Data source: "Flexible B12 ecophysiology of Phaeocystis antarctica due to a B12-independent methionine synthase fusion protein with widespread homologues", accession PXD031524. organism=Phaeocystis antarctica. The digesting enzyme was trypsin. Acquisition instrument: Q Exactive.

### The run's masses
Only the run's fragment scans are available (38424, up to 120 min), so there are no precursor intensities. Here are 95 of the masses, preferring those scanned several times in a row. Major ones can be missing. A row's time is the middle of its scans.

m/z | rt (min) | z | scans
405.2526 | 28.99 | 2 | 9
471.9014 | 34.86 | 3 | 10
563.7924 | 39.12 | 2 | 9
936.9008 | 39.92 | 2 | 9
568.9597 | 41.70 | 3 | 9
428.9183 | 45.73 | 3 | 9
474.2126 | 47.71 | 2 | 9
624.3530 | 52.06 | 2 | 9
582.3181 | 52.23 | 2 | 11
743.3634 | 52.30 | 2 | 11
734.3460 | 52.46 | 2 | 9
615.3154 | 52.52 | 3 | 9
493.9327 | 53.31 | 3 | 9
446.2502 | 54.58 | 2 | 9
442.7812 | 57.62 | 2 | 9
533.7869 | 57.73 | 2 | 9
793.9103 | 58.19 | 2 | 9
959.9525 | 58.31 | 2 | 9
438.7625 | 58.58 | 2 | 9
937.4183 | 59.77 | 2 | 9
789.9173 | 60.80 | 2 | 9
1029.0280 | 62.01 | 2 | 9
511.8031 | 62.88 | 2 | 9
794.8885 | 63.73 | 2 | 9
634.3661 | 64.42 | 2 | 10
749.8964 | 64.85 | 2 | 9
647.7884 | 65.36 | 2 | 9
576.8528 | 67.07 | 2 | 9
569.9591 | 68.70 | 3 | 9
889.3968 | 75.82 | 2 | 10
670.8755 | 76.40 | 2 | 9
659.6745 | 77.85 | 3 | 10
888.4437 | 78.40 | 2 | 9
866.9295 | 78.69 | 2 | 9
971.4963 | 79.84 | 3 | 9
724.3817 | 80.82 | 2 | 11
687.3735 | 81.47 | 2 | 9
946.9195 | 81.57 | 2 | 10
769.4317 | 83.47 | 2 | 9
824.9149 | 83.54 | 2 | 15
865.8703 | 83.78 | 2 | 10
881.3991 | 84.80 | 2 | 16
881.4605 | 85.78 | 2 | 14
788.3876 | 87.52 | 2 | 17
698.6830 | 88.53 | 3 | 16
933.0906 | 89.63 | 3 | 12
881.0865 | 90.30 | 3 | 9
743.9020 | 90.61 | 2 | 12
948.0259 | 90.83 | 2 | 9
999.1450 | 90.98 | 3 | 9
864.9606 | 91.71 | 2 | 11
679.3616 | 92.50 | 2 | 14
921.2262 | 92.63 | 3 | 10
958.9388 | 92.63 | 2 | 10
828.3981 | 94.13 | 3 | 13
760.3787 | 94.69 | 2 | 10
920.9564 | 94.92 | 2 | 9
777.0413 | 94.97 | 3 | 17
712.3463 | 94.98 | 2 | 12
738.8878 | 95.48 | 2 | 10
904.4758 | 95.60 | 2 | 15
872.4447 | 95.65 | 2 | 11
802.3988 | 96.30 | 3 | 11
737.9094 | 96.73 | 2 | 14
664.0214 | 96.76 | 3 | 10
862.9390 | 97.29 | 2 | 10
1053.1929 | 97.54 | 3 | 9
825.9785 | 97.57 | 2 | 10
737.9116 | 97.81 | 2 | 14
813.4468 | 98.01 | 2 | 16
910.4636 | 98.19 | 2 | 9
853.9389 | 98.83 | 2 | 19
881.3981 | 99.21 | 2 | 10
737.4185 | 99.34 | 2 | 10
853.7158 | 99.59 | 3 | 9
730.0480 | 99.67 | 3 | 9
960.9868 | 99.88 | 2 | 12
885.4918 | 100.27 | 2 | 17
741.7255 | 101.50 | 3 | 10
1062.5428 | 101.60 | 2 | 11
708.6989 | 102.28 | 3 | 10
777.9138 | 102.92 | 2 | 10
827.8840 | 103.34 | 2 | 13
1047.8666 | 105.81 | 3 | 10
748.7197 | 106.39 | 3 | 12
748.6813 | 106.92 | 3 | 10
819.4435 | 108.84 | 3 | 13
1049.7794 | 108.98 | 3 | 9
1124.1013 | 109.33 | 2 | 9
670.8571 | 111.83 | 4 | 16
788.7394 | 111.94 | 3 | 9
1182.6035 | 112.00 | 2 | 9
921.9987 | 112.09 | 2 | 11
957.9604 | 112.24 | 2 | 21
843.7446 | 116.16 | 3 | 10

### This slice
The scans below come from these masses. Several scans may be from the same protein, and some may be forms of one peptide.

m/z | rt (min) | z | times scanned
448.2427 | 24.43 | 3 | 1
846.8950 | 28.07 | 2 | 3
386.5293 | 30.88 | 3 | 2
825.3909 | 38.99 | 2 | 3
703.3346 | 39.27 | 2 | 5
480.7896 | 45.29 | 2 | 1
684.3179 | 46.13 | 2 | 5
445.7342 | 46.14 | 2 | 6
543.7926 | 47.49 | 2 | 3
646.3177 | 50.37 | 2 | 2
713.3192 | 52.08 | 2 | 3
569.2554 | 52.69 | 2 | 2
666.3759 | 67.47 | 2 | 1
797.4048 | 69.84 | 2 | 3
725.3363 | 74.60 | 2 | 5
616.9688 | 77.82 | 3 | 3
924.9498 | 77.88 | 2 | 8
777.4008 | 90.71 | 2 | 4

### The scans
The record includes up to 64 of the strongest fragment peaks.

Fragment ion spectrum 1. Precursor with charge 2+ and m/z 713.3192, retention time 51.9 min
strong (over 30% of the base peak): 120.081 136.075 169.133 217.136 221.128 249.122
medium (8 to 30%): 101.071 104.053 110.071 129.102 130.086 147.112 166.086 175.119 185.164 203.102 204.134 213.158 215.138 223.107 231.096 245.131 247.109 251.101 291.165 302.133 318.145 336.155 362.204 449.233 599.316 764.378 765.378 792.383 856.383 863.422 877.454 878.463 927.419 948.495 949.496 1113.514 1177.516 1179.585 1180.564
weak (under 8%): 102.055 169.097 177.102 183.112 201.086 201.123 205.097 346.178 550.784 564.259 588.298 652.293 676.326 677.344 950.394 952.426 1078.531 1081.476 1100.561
Plausible peptides: {"TFSYAGFEQM(+15.99)TK": "99%"}
From: T-complex protein 1 subunit eta (PANT1444_LOCUS7089, A0A7S0EGC6)
Assignments: immonium Q at 101.07, immonium E at 102.06, immonium M at 104.05, immonium F at 120.08, y1-H2O at 129.10, y1-NH3 at 130.09, immonium Y at 136.08, y1 at 147.11, a2 at 221.13, b2 at 249.12, b3-H2O at 318.15, b3 at 336.16, y5-CH4SO at 588.30, y5 at 652.29, y7-CH4SO at 792.38, y7 at 856.38, y8-CH4SO at 863.42, y8 at 927.42, y10-CH4SO at 1113.51, y10 at 1177.52

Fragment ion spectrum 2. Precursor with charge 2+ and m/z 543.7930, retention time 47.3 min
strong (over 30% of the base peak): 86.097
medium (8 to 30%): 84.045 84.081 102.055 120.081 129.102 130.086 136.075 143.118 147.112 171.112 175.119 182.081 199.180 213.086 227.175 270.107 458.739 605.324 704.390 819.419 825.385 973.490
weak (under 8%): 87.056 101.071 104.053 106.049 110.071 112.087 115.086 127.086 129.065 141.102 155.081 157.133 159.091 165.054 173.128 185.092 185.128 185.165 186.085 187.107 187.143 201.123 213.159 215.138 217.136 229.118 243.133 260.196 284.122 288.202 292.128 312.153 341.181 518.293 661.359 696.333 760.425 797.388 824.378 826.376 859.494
Plausible peptides: {"IGPDVSELTR": "99%"}
From: CRAL-TRIO domain-containing protein (PANT1444_LOCUS3549, A0A7S0HFD3)
Assignments: immonium E-H2O at 84.05, immonium L/I at 86.10, immonium E at 102.06, immonium R-NH3 at 112.09, a2 at 143.12, b2 at 171.11, y1 at 175.12, internal-GPD at 270.11, internal-PDV at 312.15, y8²⁺ at 458.74, y4 at 518.29, y5 at 605.32, y6 at 704.39, y7 at 819.42, y9 at 973.49

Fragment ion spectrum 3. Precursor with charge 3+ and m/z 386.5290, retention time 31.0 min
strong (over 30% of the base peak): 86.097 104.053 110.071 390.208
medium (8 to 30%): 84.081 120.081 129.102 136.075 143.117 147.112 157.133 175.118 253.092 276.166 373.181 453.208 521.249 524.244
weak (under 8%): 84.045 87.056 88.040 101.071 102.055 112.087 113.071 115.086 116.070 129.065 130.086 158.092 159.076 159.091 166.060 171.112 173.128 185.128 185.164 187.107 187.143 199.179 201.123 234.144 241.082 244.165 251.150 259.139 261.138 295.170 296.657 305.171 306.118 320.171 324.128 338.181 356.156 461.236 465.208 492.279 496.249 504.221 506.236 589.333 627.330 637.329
Plausible peptides: {"SLHDAIMNTR": "99%"}
From: T-complex protein 1 subunit eta (PANT1444_LOCUS7089, A0A7S0EGC6)
Assignments: immonium L/I at 86.10, immonium N at 87.06, immonium D at 88.04, immonium M at 104.05, immonium H at 110.07, immonium R-NH3 at 112.09, internal-AI-CO at 157.13, y1-NH3 at 158.09, a2 at 173.13, y1 at 175.12, internal-AI at 185.13, b2 at 201.12, internal-LH at 251.15, internal-HD at 253.09, y2-NH3 at 259.14, y2 at 276.17, b3-H2O at 320.17, internal-HDA at 324.13, b3 at 338.18, y3-NH3 at 373.18, y3 at 390.21, b4 at 453.21, a5 at 496.25, y4-NH3 at 504.22, b5-H2O at 506.24, y4 at 521.25, b5 at 524.24, b6 at 637.33

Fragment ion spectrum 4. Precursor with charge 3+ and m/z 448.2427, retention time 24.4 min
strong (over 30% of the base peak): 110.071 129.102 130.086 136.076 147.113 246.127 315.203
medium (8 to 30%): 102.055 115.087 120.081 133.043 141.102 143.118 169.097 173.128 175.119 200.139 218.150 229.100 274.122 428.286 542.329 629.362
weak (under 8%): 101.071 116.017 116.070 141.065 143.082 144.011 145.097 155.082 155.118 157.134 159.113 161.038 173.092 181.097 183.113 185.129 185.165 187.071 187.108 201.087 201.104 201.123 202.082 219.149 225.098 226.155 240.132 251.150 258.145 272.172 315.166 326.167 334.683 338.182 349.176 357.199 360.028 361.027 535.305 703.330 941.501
Plausible peptides: {"C(+57.02)IKPNTSNLPAK": "99%"}
From: Myosin motor domain-containing protein (PANT1444_LOCUS10957, A0A7S0HPW0)
Assignments: y1-H2O at 129.10, y1-NH3 at 130.09, a1 at 133.04, y1 at 147.11, y2-H2O at 200.14, y2-NH3 at 201.12, y2 at 218.15, a2 at 246.13, b2 at 274.12, internal-SNL at 315.17, y3 at 315.20, y4 at 428.29, y10²⁺ at 535.31, y5 at 542.33, y6 at 629.36, y9 at 941.50

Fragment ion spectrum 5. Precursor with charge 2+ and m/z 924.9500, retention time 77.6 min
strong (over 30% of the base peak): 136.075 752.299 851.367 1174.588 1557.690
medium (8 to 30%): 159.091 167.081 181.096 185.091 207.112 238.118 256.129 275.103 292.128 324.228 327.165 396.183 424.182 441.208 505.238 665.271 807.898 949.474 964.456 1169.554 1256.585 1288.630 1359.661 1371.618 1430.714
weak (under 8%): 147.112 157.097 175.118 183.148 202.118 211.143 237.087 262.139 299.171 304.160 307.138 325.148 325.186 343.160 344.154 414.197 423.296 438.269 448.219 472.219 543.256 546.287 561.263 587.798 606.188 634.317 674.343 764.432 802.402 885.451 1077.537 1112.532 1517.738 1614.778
Plausible peptides: {"FSPSAANPLIVSC(+57.02)GWDK": "99%"}
From: Guanine nucleotide-binding protein subunit beta-like protein (PANT1444_LOCUS20531, A0A7S0I4M9)
Assignments: y1 at 147.11, internal-SP-CO at 157.10, immonium W at 159.09, internal-SP-H2O at 167.08, internal-PL-CO at 183.15, internal-SP at 185.09, a2 at 207.11, internal-PL at 211.14, internal-PSA-H2O at 238.12, internal-PSA at 256.13, y2 at 262.14, a3 at 304.16, internal-PLI at 324.23, internal-NPL at 325.19, internal-PSAA at 327.17, internal-SPSA at 343.16, internal-SAAN at 344.15, internal-PLIV at 423.30, internal-NPLI at 438.27, internal-PSAAN at 441.21, y3 at 448.22, b5-H2O at 472.22, y4 at 505.24, b6-H2O at 543.26, b6 at 561.26, y10²⁺ at 587.80, y5 at 665.27, y6 at 752.30, y15²⁺ at 807.90, y7 at 851.37, b9 at 885.45, y8 at 964.46, y9 at 1077.54, y10 at 1174.59, y11 at 1288.63, y12 at 1359.66, y13 at 1430.71, y14 at 1517.74, y15 at 1614.78
Looks chimeric with: YQWDSGYFQQEIER, charge 2, m/z 924.91; its peaks: y1 at 175.12, b2 at 292.13, y4 at 546.29, y5 at 674.34, y6 at 802.40, y7 at 949.47, y8 at 1112.53, y9 at 1169.55, y10 at 1256.59, y11 at 1371.62, y12 at 1557.69

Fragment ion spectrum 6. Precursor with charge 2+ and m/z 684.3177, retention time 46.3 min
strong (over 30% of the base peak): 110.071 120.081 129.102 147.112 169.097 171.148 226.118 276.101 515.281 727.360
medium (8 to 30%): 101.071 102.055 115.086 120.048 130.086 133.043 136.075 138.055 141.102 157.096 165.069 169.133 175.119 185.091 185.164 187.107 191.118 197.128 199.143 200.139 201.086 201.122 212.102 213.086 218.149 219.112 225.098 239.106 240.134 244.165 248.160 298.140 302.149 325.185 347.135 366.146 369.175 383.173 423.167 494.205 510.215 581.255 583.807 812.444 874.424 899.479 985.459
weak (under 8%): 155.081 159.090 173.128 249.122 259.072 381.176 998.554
Plausible peptides: {"FAM(+15.99)QFPDPAEAK": "99%"}
From: CRAL-TRIO domain-containing protein (PANT1444_LOCUS3549, A0A7S0HFD3)
Assignments: immonium Q at 101.07, immonium E at 102.06, immonium F at 120.08, y1-H2O at 129.10, y1-NH3 at 130.09, y1 at 147.11, a2 at 191.12, y2-H2O at 200.14, y2-NH3 at 201.12, y2 at 218.15, b2 at 219.11, internal-PAE at 298.14, b3-CH4SO at 302.15, internal-AM(+15.99)Q at 347.14, b3 at 366.15, internal-PAEA at 369.18, internal-PDPA at 381.18, internal-M(+15.99)QF at 423.17, b4 at 494.21, internal-PDPAE at 510.22, y5 at 515.28, internal-PDPAEA at 581.26, y7 at 727.36, y8 at 874.42, y9-NH3 at 985.46

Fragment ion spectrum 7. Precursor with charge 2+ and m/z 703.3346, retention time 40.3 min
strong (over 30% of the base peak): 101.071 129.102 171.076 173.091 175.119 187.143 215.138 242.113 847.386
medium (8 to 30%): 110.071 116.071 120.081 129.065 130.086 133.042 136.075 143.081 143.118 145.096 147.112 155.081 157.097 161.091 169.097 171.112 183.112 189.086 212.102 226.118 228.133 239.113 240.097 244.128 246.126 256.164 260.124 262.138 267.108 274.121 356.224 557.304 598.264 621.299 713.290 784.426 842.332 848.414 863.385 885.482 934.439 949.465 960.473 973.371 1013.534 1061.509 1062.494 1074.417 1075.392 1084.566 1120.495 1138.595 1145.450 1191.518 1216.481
Plausible peptides: {"TLEQAC(+57.02)NDVLDK": "99%"}
From: Saposin B-type domain-containing protein (PANT1444_LOCUS15511, A0A7S0F1M7)
Assignments: immonium Q at 101.07, y1-H2O at 129.10, y1-NH3 at 130.09, immonium C(cam) at 133.04, y1 at 147.11, a2 at 187.14, b2 at 215.14, y2-H2O at 244.13, y2 at 262.14, y7 at 863.39, y8 at 934.44, y9 at 1062.49, y10 at 1191.52

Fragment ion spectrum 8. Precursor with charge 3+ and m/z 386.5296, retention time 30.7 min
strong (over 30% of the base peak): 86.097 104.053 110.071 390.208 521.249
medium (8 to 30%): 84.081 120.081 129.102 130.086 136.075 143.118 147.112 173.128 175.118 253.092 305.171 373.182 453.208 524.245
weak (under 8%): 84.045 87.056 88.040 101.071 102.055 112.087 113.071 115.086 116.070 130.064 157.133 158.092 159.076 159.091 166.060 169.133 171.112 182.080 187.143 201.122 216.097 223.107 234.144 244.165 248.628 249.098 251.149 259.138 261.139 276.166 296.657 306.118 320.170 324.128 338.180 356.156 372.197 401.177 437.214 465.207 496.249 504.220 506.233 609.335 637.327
The same precursor as scan 3 and at about the same time. Recurring here: scan 3's b3, b4, b5, b6, y1, y2, y3 and y4.
Plausible peptides: {"SLHDAIMNTR": "99%"}
From: T-complex protein 1 subunit eta (PANT1444_LOCUS7089, A0A7S0EGC6)
Assignments: immonium L/I at 86.10, immonium N at 87.06, immonium D at 88.04, immonium M at 104.05, immonium H at 110.07, immonium R-NH3 at 112.09, y1-NH3 at 158.09, a2 at 173.13, y1 at 175.12, b2 at 201.12, internal-NT at 216.10, internal-LH at 251.15, internal-HD at 253.09, y2-NH3 at 259.14, y2 at 276.17, b3-H2O at 320.17, internal-HDA at 324.13, b3 at 338.18, y3-H2O at 372.20, y3-NH3 at 373.18, y3 at 390.21, internal-LHDA at 437.21, b4 at 453.21, a5 at 496.25, y4-NH3 at 504.22, b5-H2O at 506.23, y4 at 521.25, b5 at 524.25, a6 at 609.34, b6 at 637.33

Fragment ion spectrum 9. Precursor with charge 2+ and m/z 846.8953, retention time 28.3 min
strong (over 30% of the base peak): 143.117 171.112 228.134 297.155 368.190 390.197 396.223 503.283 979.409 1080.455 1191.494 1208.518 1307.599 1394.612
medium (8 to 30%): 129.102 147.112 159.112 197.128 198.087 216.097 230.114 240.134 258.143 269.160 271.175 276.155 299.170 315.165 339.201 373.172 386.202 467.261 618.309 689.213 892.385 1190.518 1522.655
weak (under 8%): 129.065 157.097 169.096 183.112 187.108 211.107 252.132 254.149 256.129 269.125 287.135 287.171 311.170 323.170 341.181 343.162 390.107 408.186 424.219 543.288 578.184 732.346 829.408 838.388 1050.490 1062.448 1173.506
Plausible peptides: {"AVGASVQTSC(+57.02)NDLNEK": "99%"}
From: T-complex protein 1 subunit eta (PANT1444_LOCUS7089, A0A7S0EGC6)
Assignments: internal-GA at 129.07, y1-H2O at 129.10, a2 at 143.12, y1 at 147.11, internal-VG at 157.10, internal-SV-CO at 159.11, internal-SV-H2O at 169.10, b2 at 171.11, internal-SV at 187.11, internal-GAS-H2O at 198.09, internal-GAS at 216.10, b3 at 228.13, internal-QT at 230.11, y2-H2O at 258.14, a4 at 271.18, y2 at 276.16, internal-SVQ-H2O at 297.16, b4 at 299.17, internal-SVQ at 315.17, internal-NDL at 343.16, b5-H2O at 368.19, y3-NH3 at 373.17, b5 at 386.20, internal-C(+57.02)ND at 390.11, y3 at 390.20, b6-H2O at 467.26, y4 at 503.28, y5 at 618.31, y6 at 732.35, prec-NH3²⁺ at 838.39, y7 at 892.39, y8 at 979.41, y9-H2O at 1062.45, y9 at 1080.46, b12 at 1190.52, y10-NH3 at 1191.49, y10 at 1208.52, y11 at 1307.60, y12 at 1394.61, y14 at 1522.66

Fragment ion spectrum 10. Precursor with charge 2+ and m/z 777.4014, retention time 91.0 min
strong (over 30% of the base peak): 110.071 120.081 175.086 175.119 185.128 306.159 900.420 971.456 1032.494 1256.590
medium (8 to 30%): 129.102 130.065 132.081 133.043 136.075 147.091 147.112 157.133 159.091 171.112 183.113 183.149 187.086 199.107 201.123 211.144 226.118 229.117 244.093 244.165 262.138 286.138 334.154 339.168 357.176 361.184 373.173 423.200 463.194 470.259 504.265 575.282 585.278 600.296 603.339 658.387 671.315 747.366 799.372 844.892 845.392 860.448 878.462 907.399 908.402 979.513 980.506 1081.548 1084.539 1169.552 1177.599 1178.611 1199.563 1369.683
Plausible peptides: {"LAIGDLATQYFADR": "99%"}
From: T-complex protein 1 subunit eta (PANT1444_LOCUS7089, A0A7S0EGC6)
Assignments: immonium F at 120.08, immonium Y at 136.08, a2 at 157.13, y1 at 175.12, b2 at 185.13, internal-IGD at 286.14, internal-AIGD at 357.18, y3 at 361.18, b5 at 470.26, y5 at 671.32, y6 at 799.37, y7 at 900.42, y8 at 971.46, y9 at 1084.54, y10 at 1199.56, y11 at 1256.59, y12 at 1369.68
Looks chimeric with: NKIDEFC(+57.02)LEPTTFQVLEDK, charge 3, m/z 776.05; its peaks: y1 at 147.11, y2 at 262.14, y4 at 504.27, b5 at 600.30, b6 at 747.37, y7 at 878.46, b7 at 907.40, y8 at 979.51, y10 at 1177.60

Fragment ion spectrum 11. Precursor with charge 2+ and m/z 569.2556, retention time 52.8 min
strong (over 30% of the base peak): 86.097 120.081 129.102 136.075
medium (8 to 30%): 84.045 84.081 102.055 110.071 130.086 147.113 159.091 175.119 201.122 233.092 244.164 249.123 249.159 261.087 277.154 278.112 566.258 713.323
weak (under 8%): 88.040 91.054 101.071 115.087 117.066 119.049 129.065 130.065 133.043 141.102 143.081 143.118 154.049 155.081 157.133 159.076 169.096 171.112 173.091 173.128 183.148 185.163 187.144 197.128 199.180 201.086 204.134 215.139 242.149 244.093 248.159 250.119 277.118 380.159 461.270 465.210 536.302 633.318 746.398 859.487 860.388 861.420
Plausible peptides: {"YNFFTGC(+57.02)TK": "99%"}
From: T-complex protein 1 subunit eta (PANT1444_LOCUS7089, A0A7S0EGC6)
Assignments: immonium K-NH3 at 84.08, immonium F at 120.08, y1-H2O at 129.10, y1-NH3 at 130.09, immonium C(cam) at 133.04, immonium Y at 136.08, y1 at 147.11, y2 at 248.16, a2 at 250.12, b2-NH3 at 261.09, b2 at 278.11, y4 at 465.21, y5 at 566.26, y6 at 713.32, y7 at 860.39

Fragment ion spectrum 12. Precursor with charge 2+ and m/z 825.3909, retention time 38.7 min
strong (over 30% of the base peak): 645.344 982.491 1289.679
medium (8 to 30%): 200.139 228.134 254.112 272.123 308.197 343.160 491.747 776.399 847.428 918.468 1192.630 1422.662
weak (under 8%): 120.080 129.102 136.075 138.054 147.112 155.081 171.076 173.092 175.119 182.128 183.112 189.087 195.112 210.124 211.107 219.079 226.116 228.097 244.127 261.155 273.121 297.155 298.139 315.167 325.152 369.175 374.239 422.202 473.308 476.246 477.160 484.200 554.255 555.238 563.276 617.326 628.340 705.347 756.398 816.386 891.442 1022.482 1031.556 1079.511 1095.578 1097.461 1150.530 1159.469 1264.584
Plausible peptides: {"QVSANAGMDSTDVLNK": "99%"}
From: T-complex protein 1 subunit eta (PANT1444_LOCUS7089, A0A7S0EGC6)
Assignments: y1-H2O at 129.10, y1 at 147.11, a2 at 200.14, b2-H2O at 210.12, b2-NH3 at 211.11, b2 at 228.13, y2-NH3 at 244.13, y2 at 261.16, internal-SAN at 273.12, b3-H2O at 297.16, b3-NH3 at 298.14, b3 at 315.17, b4-NH3 at 369.18, y3 at 374.24, y4 at 473.31, b6-NH3 at 554.26, prec-H2O²⁺ at 816.39, y8 at 891.44, y9 at 1022.48, y10 at 1079.51, y11 at 1150.53, b12-H2O at 1159.47, y12 at 1264.58, y14 at 1422.66
Looks chimeric with: STTAPPLPEGAPTPSAR, charge 2, m/z 825.43; its peaks: y1 at 175.12, b2 at 189.09, y6 at 628.34, y8 at 756.40, y10 at 982.49, y11 at 1095.58, y12 at 1192.63, y13 at 1289.68

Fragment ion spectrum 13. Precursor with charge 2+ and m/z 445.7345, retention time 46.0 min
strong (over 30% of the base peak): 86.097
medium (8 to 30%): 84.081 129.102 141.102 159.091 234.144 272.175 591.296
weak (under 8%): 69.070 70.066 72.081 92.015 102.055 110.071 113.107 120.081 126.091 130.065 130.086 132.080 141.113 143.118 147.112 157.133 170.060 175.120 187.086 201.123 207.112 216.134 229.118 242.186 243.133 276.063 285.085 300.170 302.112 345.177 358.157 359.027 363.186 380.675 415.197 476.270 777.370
Plausible peptides: {"IWDLESK": "99%"}
From: Guanine nucleotide-binding protein subunit beta-like protein (PANT1444_LOCUS20531, A0A7S0I4M9)
Assignments: immonium K-NH3 at 84.08, immonium L/I at 86.10, immonium E at 102.06, y1-H2O at 129.10, y1-NH3 at 130.09, y1 at 147.11, immonium W at 159.09, internal-DL-CO at 201.12, y2-H2O at 216.13, internal-DL at 229.12, y2 at 234.14, internal-LE at 243.13, a2 at 272.18, b2 at 300.17, internal-WD at 302.11, y3-H2O at 345.18, internal-DLE at 358.16, y3 at 363.19, y6-NH3²⁺ at 380.68, b3 at 415.20, y4 at 476.27, y5 at 591.30, y6 at 777.37

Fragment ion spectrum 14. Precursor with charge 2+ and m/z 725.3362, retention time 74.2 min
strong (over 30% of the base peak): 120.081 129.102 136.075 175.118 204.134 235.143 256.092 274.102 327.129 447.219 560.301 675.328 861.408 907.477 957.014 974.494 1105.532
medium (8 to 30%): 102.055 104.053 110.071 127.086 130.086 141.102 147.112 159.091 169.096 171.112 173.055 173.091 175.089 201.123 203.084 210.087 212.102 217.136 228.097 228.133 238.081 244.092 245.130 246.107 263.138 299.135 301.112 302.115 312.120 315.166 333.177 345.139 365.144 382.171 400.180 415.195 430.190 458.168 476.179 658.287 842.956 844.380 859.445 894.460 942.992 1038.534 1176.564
Plausible peptides: {"DGTAMLWDLNEGK": "99%"}
From: Guanine nucleotide-binding protein subunit beta-like protein (PANT1444_LOCUS20531, A0A7S0I4M9)
Assignments: immonium E at 102.06, immonium M at 104.05, y1-H2O at 129.10, y1-NH3 at 130.09, y1 at 147.11, immonium W at 159.09, b2 at 173.06, internal-TA at 173.09, internal-AM-CO at 175.09, internal-AM at 203.08, y2 at 204.13, internal-ML-CO at 217.14, internal-LN at 228.13, internal-NE at 244.09, internal-ML at 245.13, a3 at 246.11, b3-H2O at 256.09, b3 at 274.10, internal-NEG at 301.11, internal-WD at 302.12, y3-H2O at 315.17, b4-H2O at 327.13, y3 at 333.18, b4 at 345.14, internal-LWD at 415.20, y4-NH3 at 430.19, y4 at 447.22, b5-H2O at 458.17, b5 at 476.18, y5 at 560.30, y6 at 675.33, y7-NH3 at 844.38, y7 at 861.41, y8 at 974.49, y9 at 1105.53, y10 at 1176.56

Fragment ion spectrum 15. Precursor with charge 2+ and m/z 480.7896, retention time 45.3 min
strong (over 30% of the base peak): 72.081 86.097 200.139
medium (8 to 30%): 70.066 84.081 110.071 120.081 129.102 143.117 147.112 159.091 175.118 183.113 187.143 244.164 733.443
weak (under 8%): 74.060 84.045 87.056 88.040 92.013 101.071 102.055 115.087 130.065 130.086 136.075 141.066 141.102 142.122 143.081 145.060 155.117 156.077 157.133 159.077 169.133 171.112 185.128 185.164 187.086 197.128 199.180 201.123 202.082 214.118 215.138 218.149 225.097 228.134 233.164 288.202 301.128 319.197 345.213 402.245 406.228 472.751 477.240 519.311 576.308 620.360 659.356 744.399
Plausible peptides: {"NILTLSTAK": "99%"}
From: CRAL-TRIO domain-containing protein (PANT1444_LOCUS3549, A0A7S0HFD3)
Assignments: immonium T at 74.06, immonium K-NH3 at 84.08, immonium L/I at 86.10, a1 at 87.06, y1-H2O at 129.10, y1-NH3 at 130.09, y1 at 147.11, a2 at 200.14, y2-NH3 at 201.12, y2 at 218.15, b2 at 228.13, y3 at 319.20, y4 at 406.23, y5 at 519.31, y6 at 620.36, y7 at 733.44

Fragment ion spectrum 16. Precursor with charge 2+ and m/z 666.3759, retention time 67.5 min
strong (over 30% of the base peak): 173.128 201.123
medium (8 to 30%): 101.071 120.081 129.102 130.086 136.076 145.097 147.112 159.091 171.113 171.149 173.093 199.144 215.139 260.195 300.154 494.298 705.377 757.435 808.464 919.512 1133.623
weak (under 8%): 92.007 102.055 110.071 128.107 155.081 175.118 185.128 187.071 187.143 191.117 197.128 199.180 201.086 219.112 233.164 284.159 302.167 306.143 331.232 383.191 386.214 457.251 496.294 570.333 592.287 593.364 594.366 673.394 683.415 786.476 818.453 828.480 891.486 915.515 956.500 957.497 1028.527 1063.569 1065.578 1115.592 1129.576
Plausible peptides: {"LGELTILTTDAGK": "90%"}
From: CRAL-TRIO domain-containing protein (PANT1444_LOCUS3549, A0A7S0HFD3)
Assignments: immonium E at 102.06, y1-H2O at 129.10, y1-NH3 at 130.09, y1 at 147.11, b2 at 171.11, b3 at 300.15, y6 at 592.29, y7 at 705.38, y8 at 818.45, y9 at 919.51

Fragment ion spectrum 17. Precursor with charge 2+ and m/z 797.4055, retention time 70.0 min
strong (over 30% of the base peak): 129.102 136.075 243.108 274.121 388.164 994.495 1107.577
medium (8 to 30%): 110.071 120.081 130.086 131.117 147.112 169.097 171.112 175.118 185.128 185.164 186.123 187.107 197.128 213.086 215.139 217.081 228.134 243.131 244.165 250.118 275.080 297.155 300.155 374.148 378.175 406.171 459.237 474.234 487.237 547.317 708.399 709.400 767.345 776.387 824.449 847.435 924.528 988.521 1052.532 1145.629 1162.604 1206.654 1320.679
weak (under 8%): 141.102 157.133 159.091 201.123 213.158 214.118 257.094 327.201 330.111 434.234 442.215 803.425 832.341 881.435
Plausible peptides: {"LC(+57.02)NVIFANDITGTR": "99%"}
From: CRAL-TRIO domain-containing protein (PANT1444_LOCUS3549, A0A7S0HFD3)
Assignments: immonium F at 120.08, y1 at 175.12, b2 at 274.12, internal-NVI at 327.20, internal-C(+57.02)NV at 374.15, b3 at 388.16, y4 at 434.23, a4 at 459.24, b4 at 487.24, y5 at 547.32, y7 at 776.39, y8 at 847.44, y9 at 994.50, y10 at 1107.58, y11 at 1206.65, y12 at 1320.68

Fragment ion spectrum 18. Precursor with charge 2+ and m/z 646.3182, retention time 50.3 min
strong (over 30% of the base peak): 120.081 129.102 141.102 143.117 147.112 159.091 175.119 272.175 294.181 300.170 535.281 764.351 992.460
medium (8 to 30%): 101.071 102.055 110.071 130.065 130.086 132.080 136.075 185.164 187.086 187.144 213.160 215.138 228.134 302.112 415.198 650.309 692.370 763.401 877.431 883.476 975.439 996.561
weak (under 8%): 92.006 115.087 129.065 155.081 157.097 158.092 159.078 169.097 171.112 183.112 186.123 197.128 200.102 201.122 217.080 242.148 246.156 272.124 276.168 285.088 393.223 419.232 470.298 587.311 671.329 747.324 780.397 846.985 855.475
Plausible peptides: {"LWDLNN(+0.98)GTTTR": "99%"}
From: Guanine nucleotide-binding protein subunit beta-like protein (PANT1444_LOCUS20531, A0A7S0I4M9)
Assignments: y1-NH3 at 158.09, immonium W at 159.09, y1 at 175.12, a2 at 272.18, y2 at 276.17, b2 at 300.17, b3 at 415.20, y5 at 535.28, y6 at 650.31, y7-NH3 at 747.32, y7 at 764.35, y8 at 877.43, y9-NH3 at 975.44, y9 at 992.46

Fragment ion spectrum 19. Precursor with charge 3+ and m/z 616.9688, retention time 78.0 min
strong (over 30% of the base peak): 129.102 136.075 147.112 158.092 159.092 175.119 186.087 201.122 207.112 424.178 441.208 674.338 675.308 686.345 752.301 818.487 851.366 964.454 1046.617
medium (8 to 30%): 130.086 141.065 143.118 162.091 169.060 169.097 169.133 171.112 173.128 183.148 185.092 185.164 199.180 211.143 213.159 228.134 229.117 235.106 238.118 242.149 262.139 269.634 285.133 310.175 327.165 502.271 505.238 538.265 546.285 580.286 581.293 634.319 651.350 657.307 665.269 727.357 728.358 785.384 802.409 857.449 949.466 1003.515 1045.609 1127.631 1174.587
Same neutral mass as scan 5, at another charge and at about the same time. Shared peaks include that scan's y1, y2, y4, y5, y6, y7, y8 and y10.
Plausible peptides: {"FSPSAANPLIVSC(+57.02)GWDK": "99%"}
From: Guanine nucleotide-binding protein subunit beta-like protein (PANT1444_LOCUS20531, A0A7S0I4M9)
Assignments: y1-H2O at 129.10, y1-NH3 at 130.09, y1 at 147.11, immonium W at 159.09, a2 at 207.11, b2 at 235.11, y2 at 262.14, internal-PSAA at 327.17, internal-PSAAN at 441.21, y4 at 505.24, y5 at 665.27, b7 at 675.31, y6 at 752.30, y7 at 851.37, y8 at 964.45, y10 at 1174.59

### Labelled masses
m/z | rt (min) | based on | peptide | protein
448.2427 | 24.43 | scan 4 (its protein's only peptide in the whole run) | C(+57.02)IKPNTSNLPAK | Myosin motor domain-containing protein (A0A7S0HPW0) (rests on one peptide)
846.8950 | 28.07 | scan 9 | AVGASVQTSC(+57.02)NDLNEK | T-complex protein 1 subunit eta (A0A7S0EGC6)
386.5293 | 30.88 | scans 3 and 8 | SLHDAIMNTR | T-complex protein 1 subunit eta (A0A7S0EGC6)
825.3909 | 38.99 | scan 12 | QVSANAGMDSTDVLNK | T-complex protein 1 subunit eta (A0A7S0EGC6)
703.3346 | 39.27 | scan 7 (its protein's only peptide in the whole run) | TLEQAC(+57.02)NDVLDK | Saposin B-type domain-containing protein (A0A7S0F1M7) (rests on one peptide)
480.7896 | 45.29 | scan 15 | NILTLSTAK | CRAL-TRIO domain-containing protein (A0A7S0HFD3)
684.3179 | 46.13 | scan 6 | FAM(+15.99)QFPDPAEAK | CRAL-TRIO domain-containing protein (A0A7S0HFD3)
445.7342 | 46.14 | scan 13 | IWDLESK | Guanine nucleotide-binding protein subunit beta-like protein (A0A7S0I4M9)
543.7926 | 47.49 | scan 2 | IGPDVSELTR | CRAL-TRIO domain-containing protein (A0A7S0HFD3)
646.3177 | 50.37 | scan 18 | LWDLNN(+0.98)GTTTR | Guanine nucleotide-binding protein subunit beta-like protein (A0A7S0I4M9)
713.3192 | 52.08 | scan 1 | TFSYAGFEQM(+15.99)TK | T-complex protein 1 subunit eta (A0A7S0EGC6)
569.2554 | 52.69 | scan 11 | YNFFTGC(+57.02)TK | T-complex protein 1 subunit eta (A0A7S0EGC6)
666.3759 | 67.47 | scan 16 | LGELTILTTDAGK | CRAL-TRIO domain-containing protein (A0A7S0HFD3)
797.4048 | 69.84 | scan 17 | LC(+57.02)NVIFANDITGTR | CRAL-TRIO domain-containing protein (A0A7S0HFD3)
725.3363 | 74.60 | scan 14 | DGTAMLWDLNEGK | Guanine nucleotide-binding protein subunit beta-like protein (A0A7S0I4M9)
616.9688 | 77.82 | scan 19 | FSPSAANPLIVSC(+57.02)GWDK | Guanine nucleotide-binding protein subunit beta-like protein (A0A7S0I4M9)
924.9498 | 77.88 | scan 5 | FSPSAANPLIVSC(+57.02)GWDK | Guanine nucleotide-binding protein subunit beta-like protein (A0A7S0I4M9)
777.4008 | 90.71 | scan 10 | LAIGDLATQYFADR | T-complex protein 1 subunit eta (A0A7S0EGC6)

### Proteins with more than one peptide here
- Scans 1, 3, 8, 9, 10, 11 and 12: 6 peptides of T-complex protein 1 subunit eta (PANT1444_LOCUS7089, A0A7S0EGC6). These scans cover residues 245-256, 319-332, 351-366, 384-392, 414-423 and 474-489 of its 587 residues.
- Scans 2, 6, 15, 16 and 17: 5 peptides of CRAL-TRIO domain-containing protein (PANT1444_LOCUS3549, A0A7S0HFD3). These scans cover residues 69-78, 81-92, 149-157, 208-221 and 289-301 of its 324 residues.
- Scans 5, 13, 14, 18 and 19: 4 peptides of Guanine nucleotide-binding protein subunit beta-like protein (PANT1444_LOCUS20531, A0A7S0I4M9). These scans cover residues 106-116, 173-189, 230-242 and 275-281 of its 334 residues.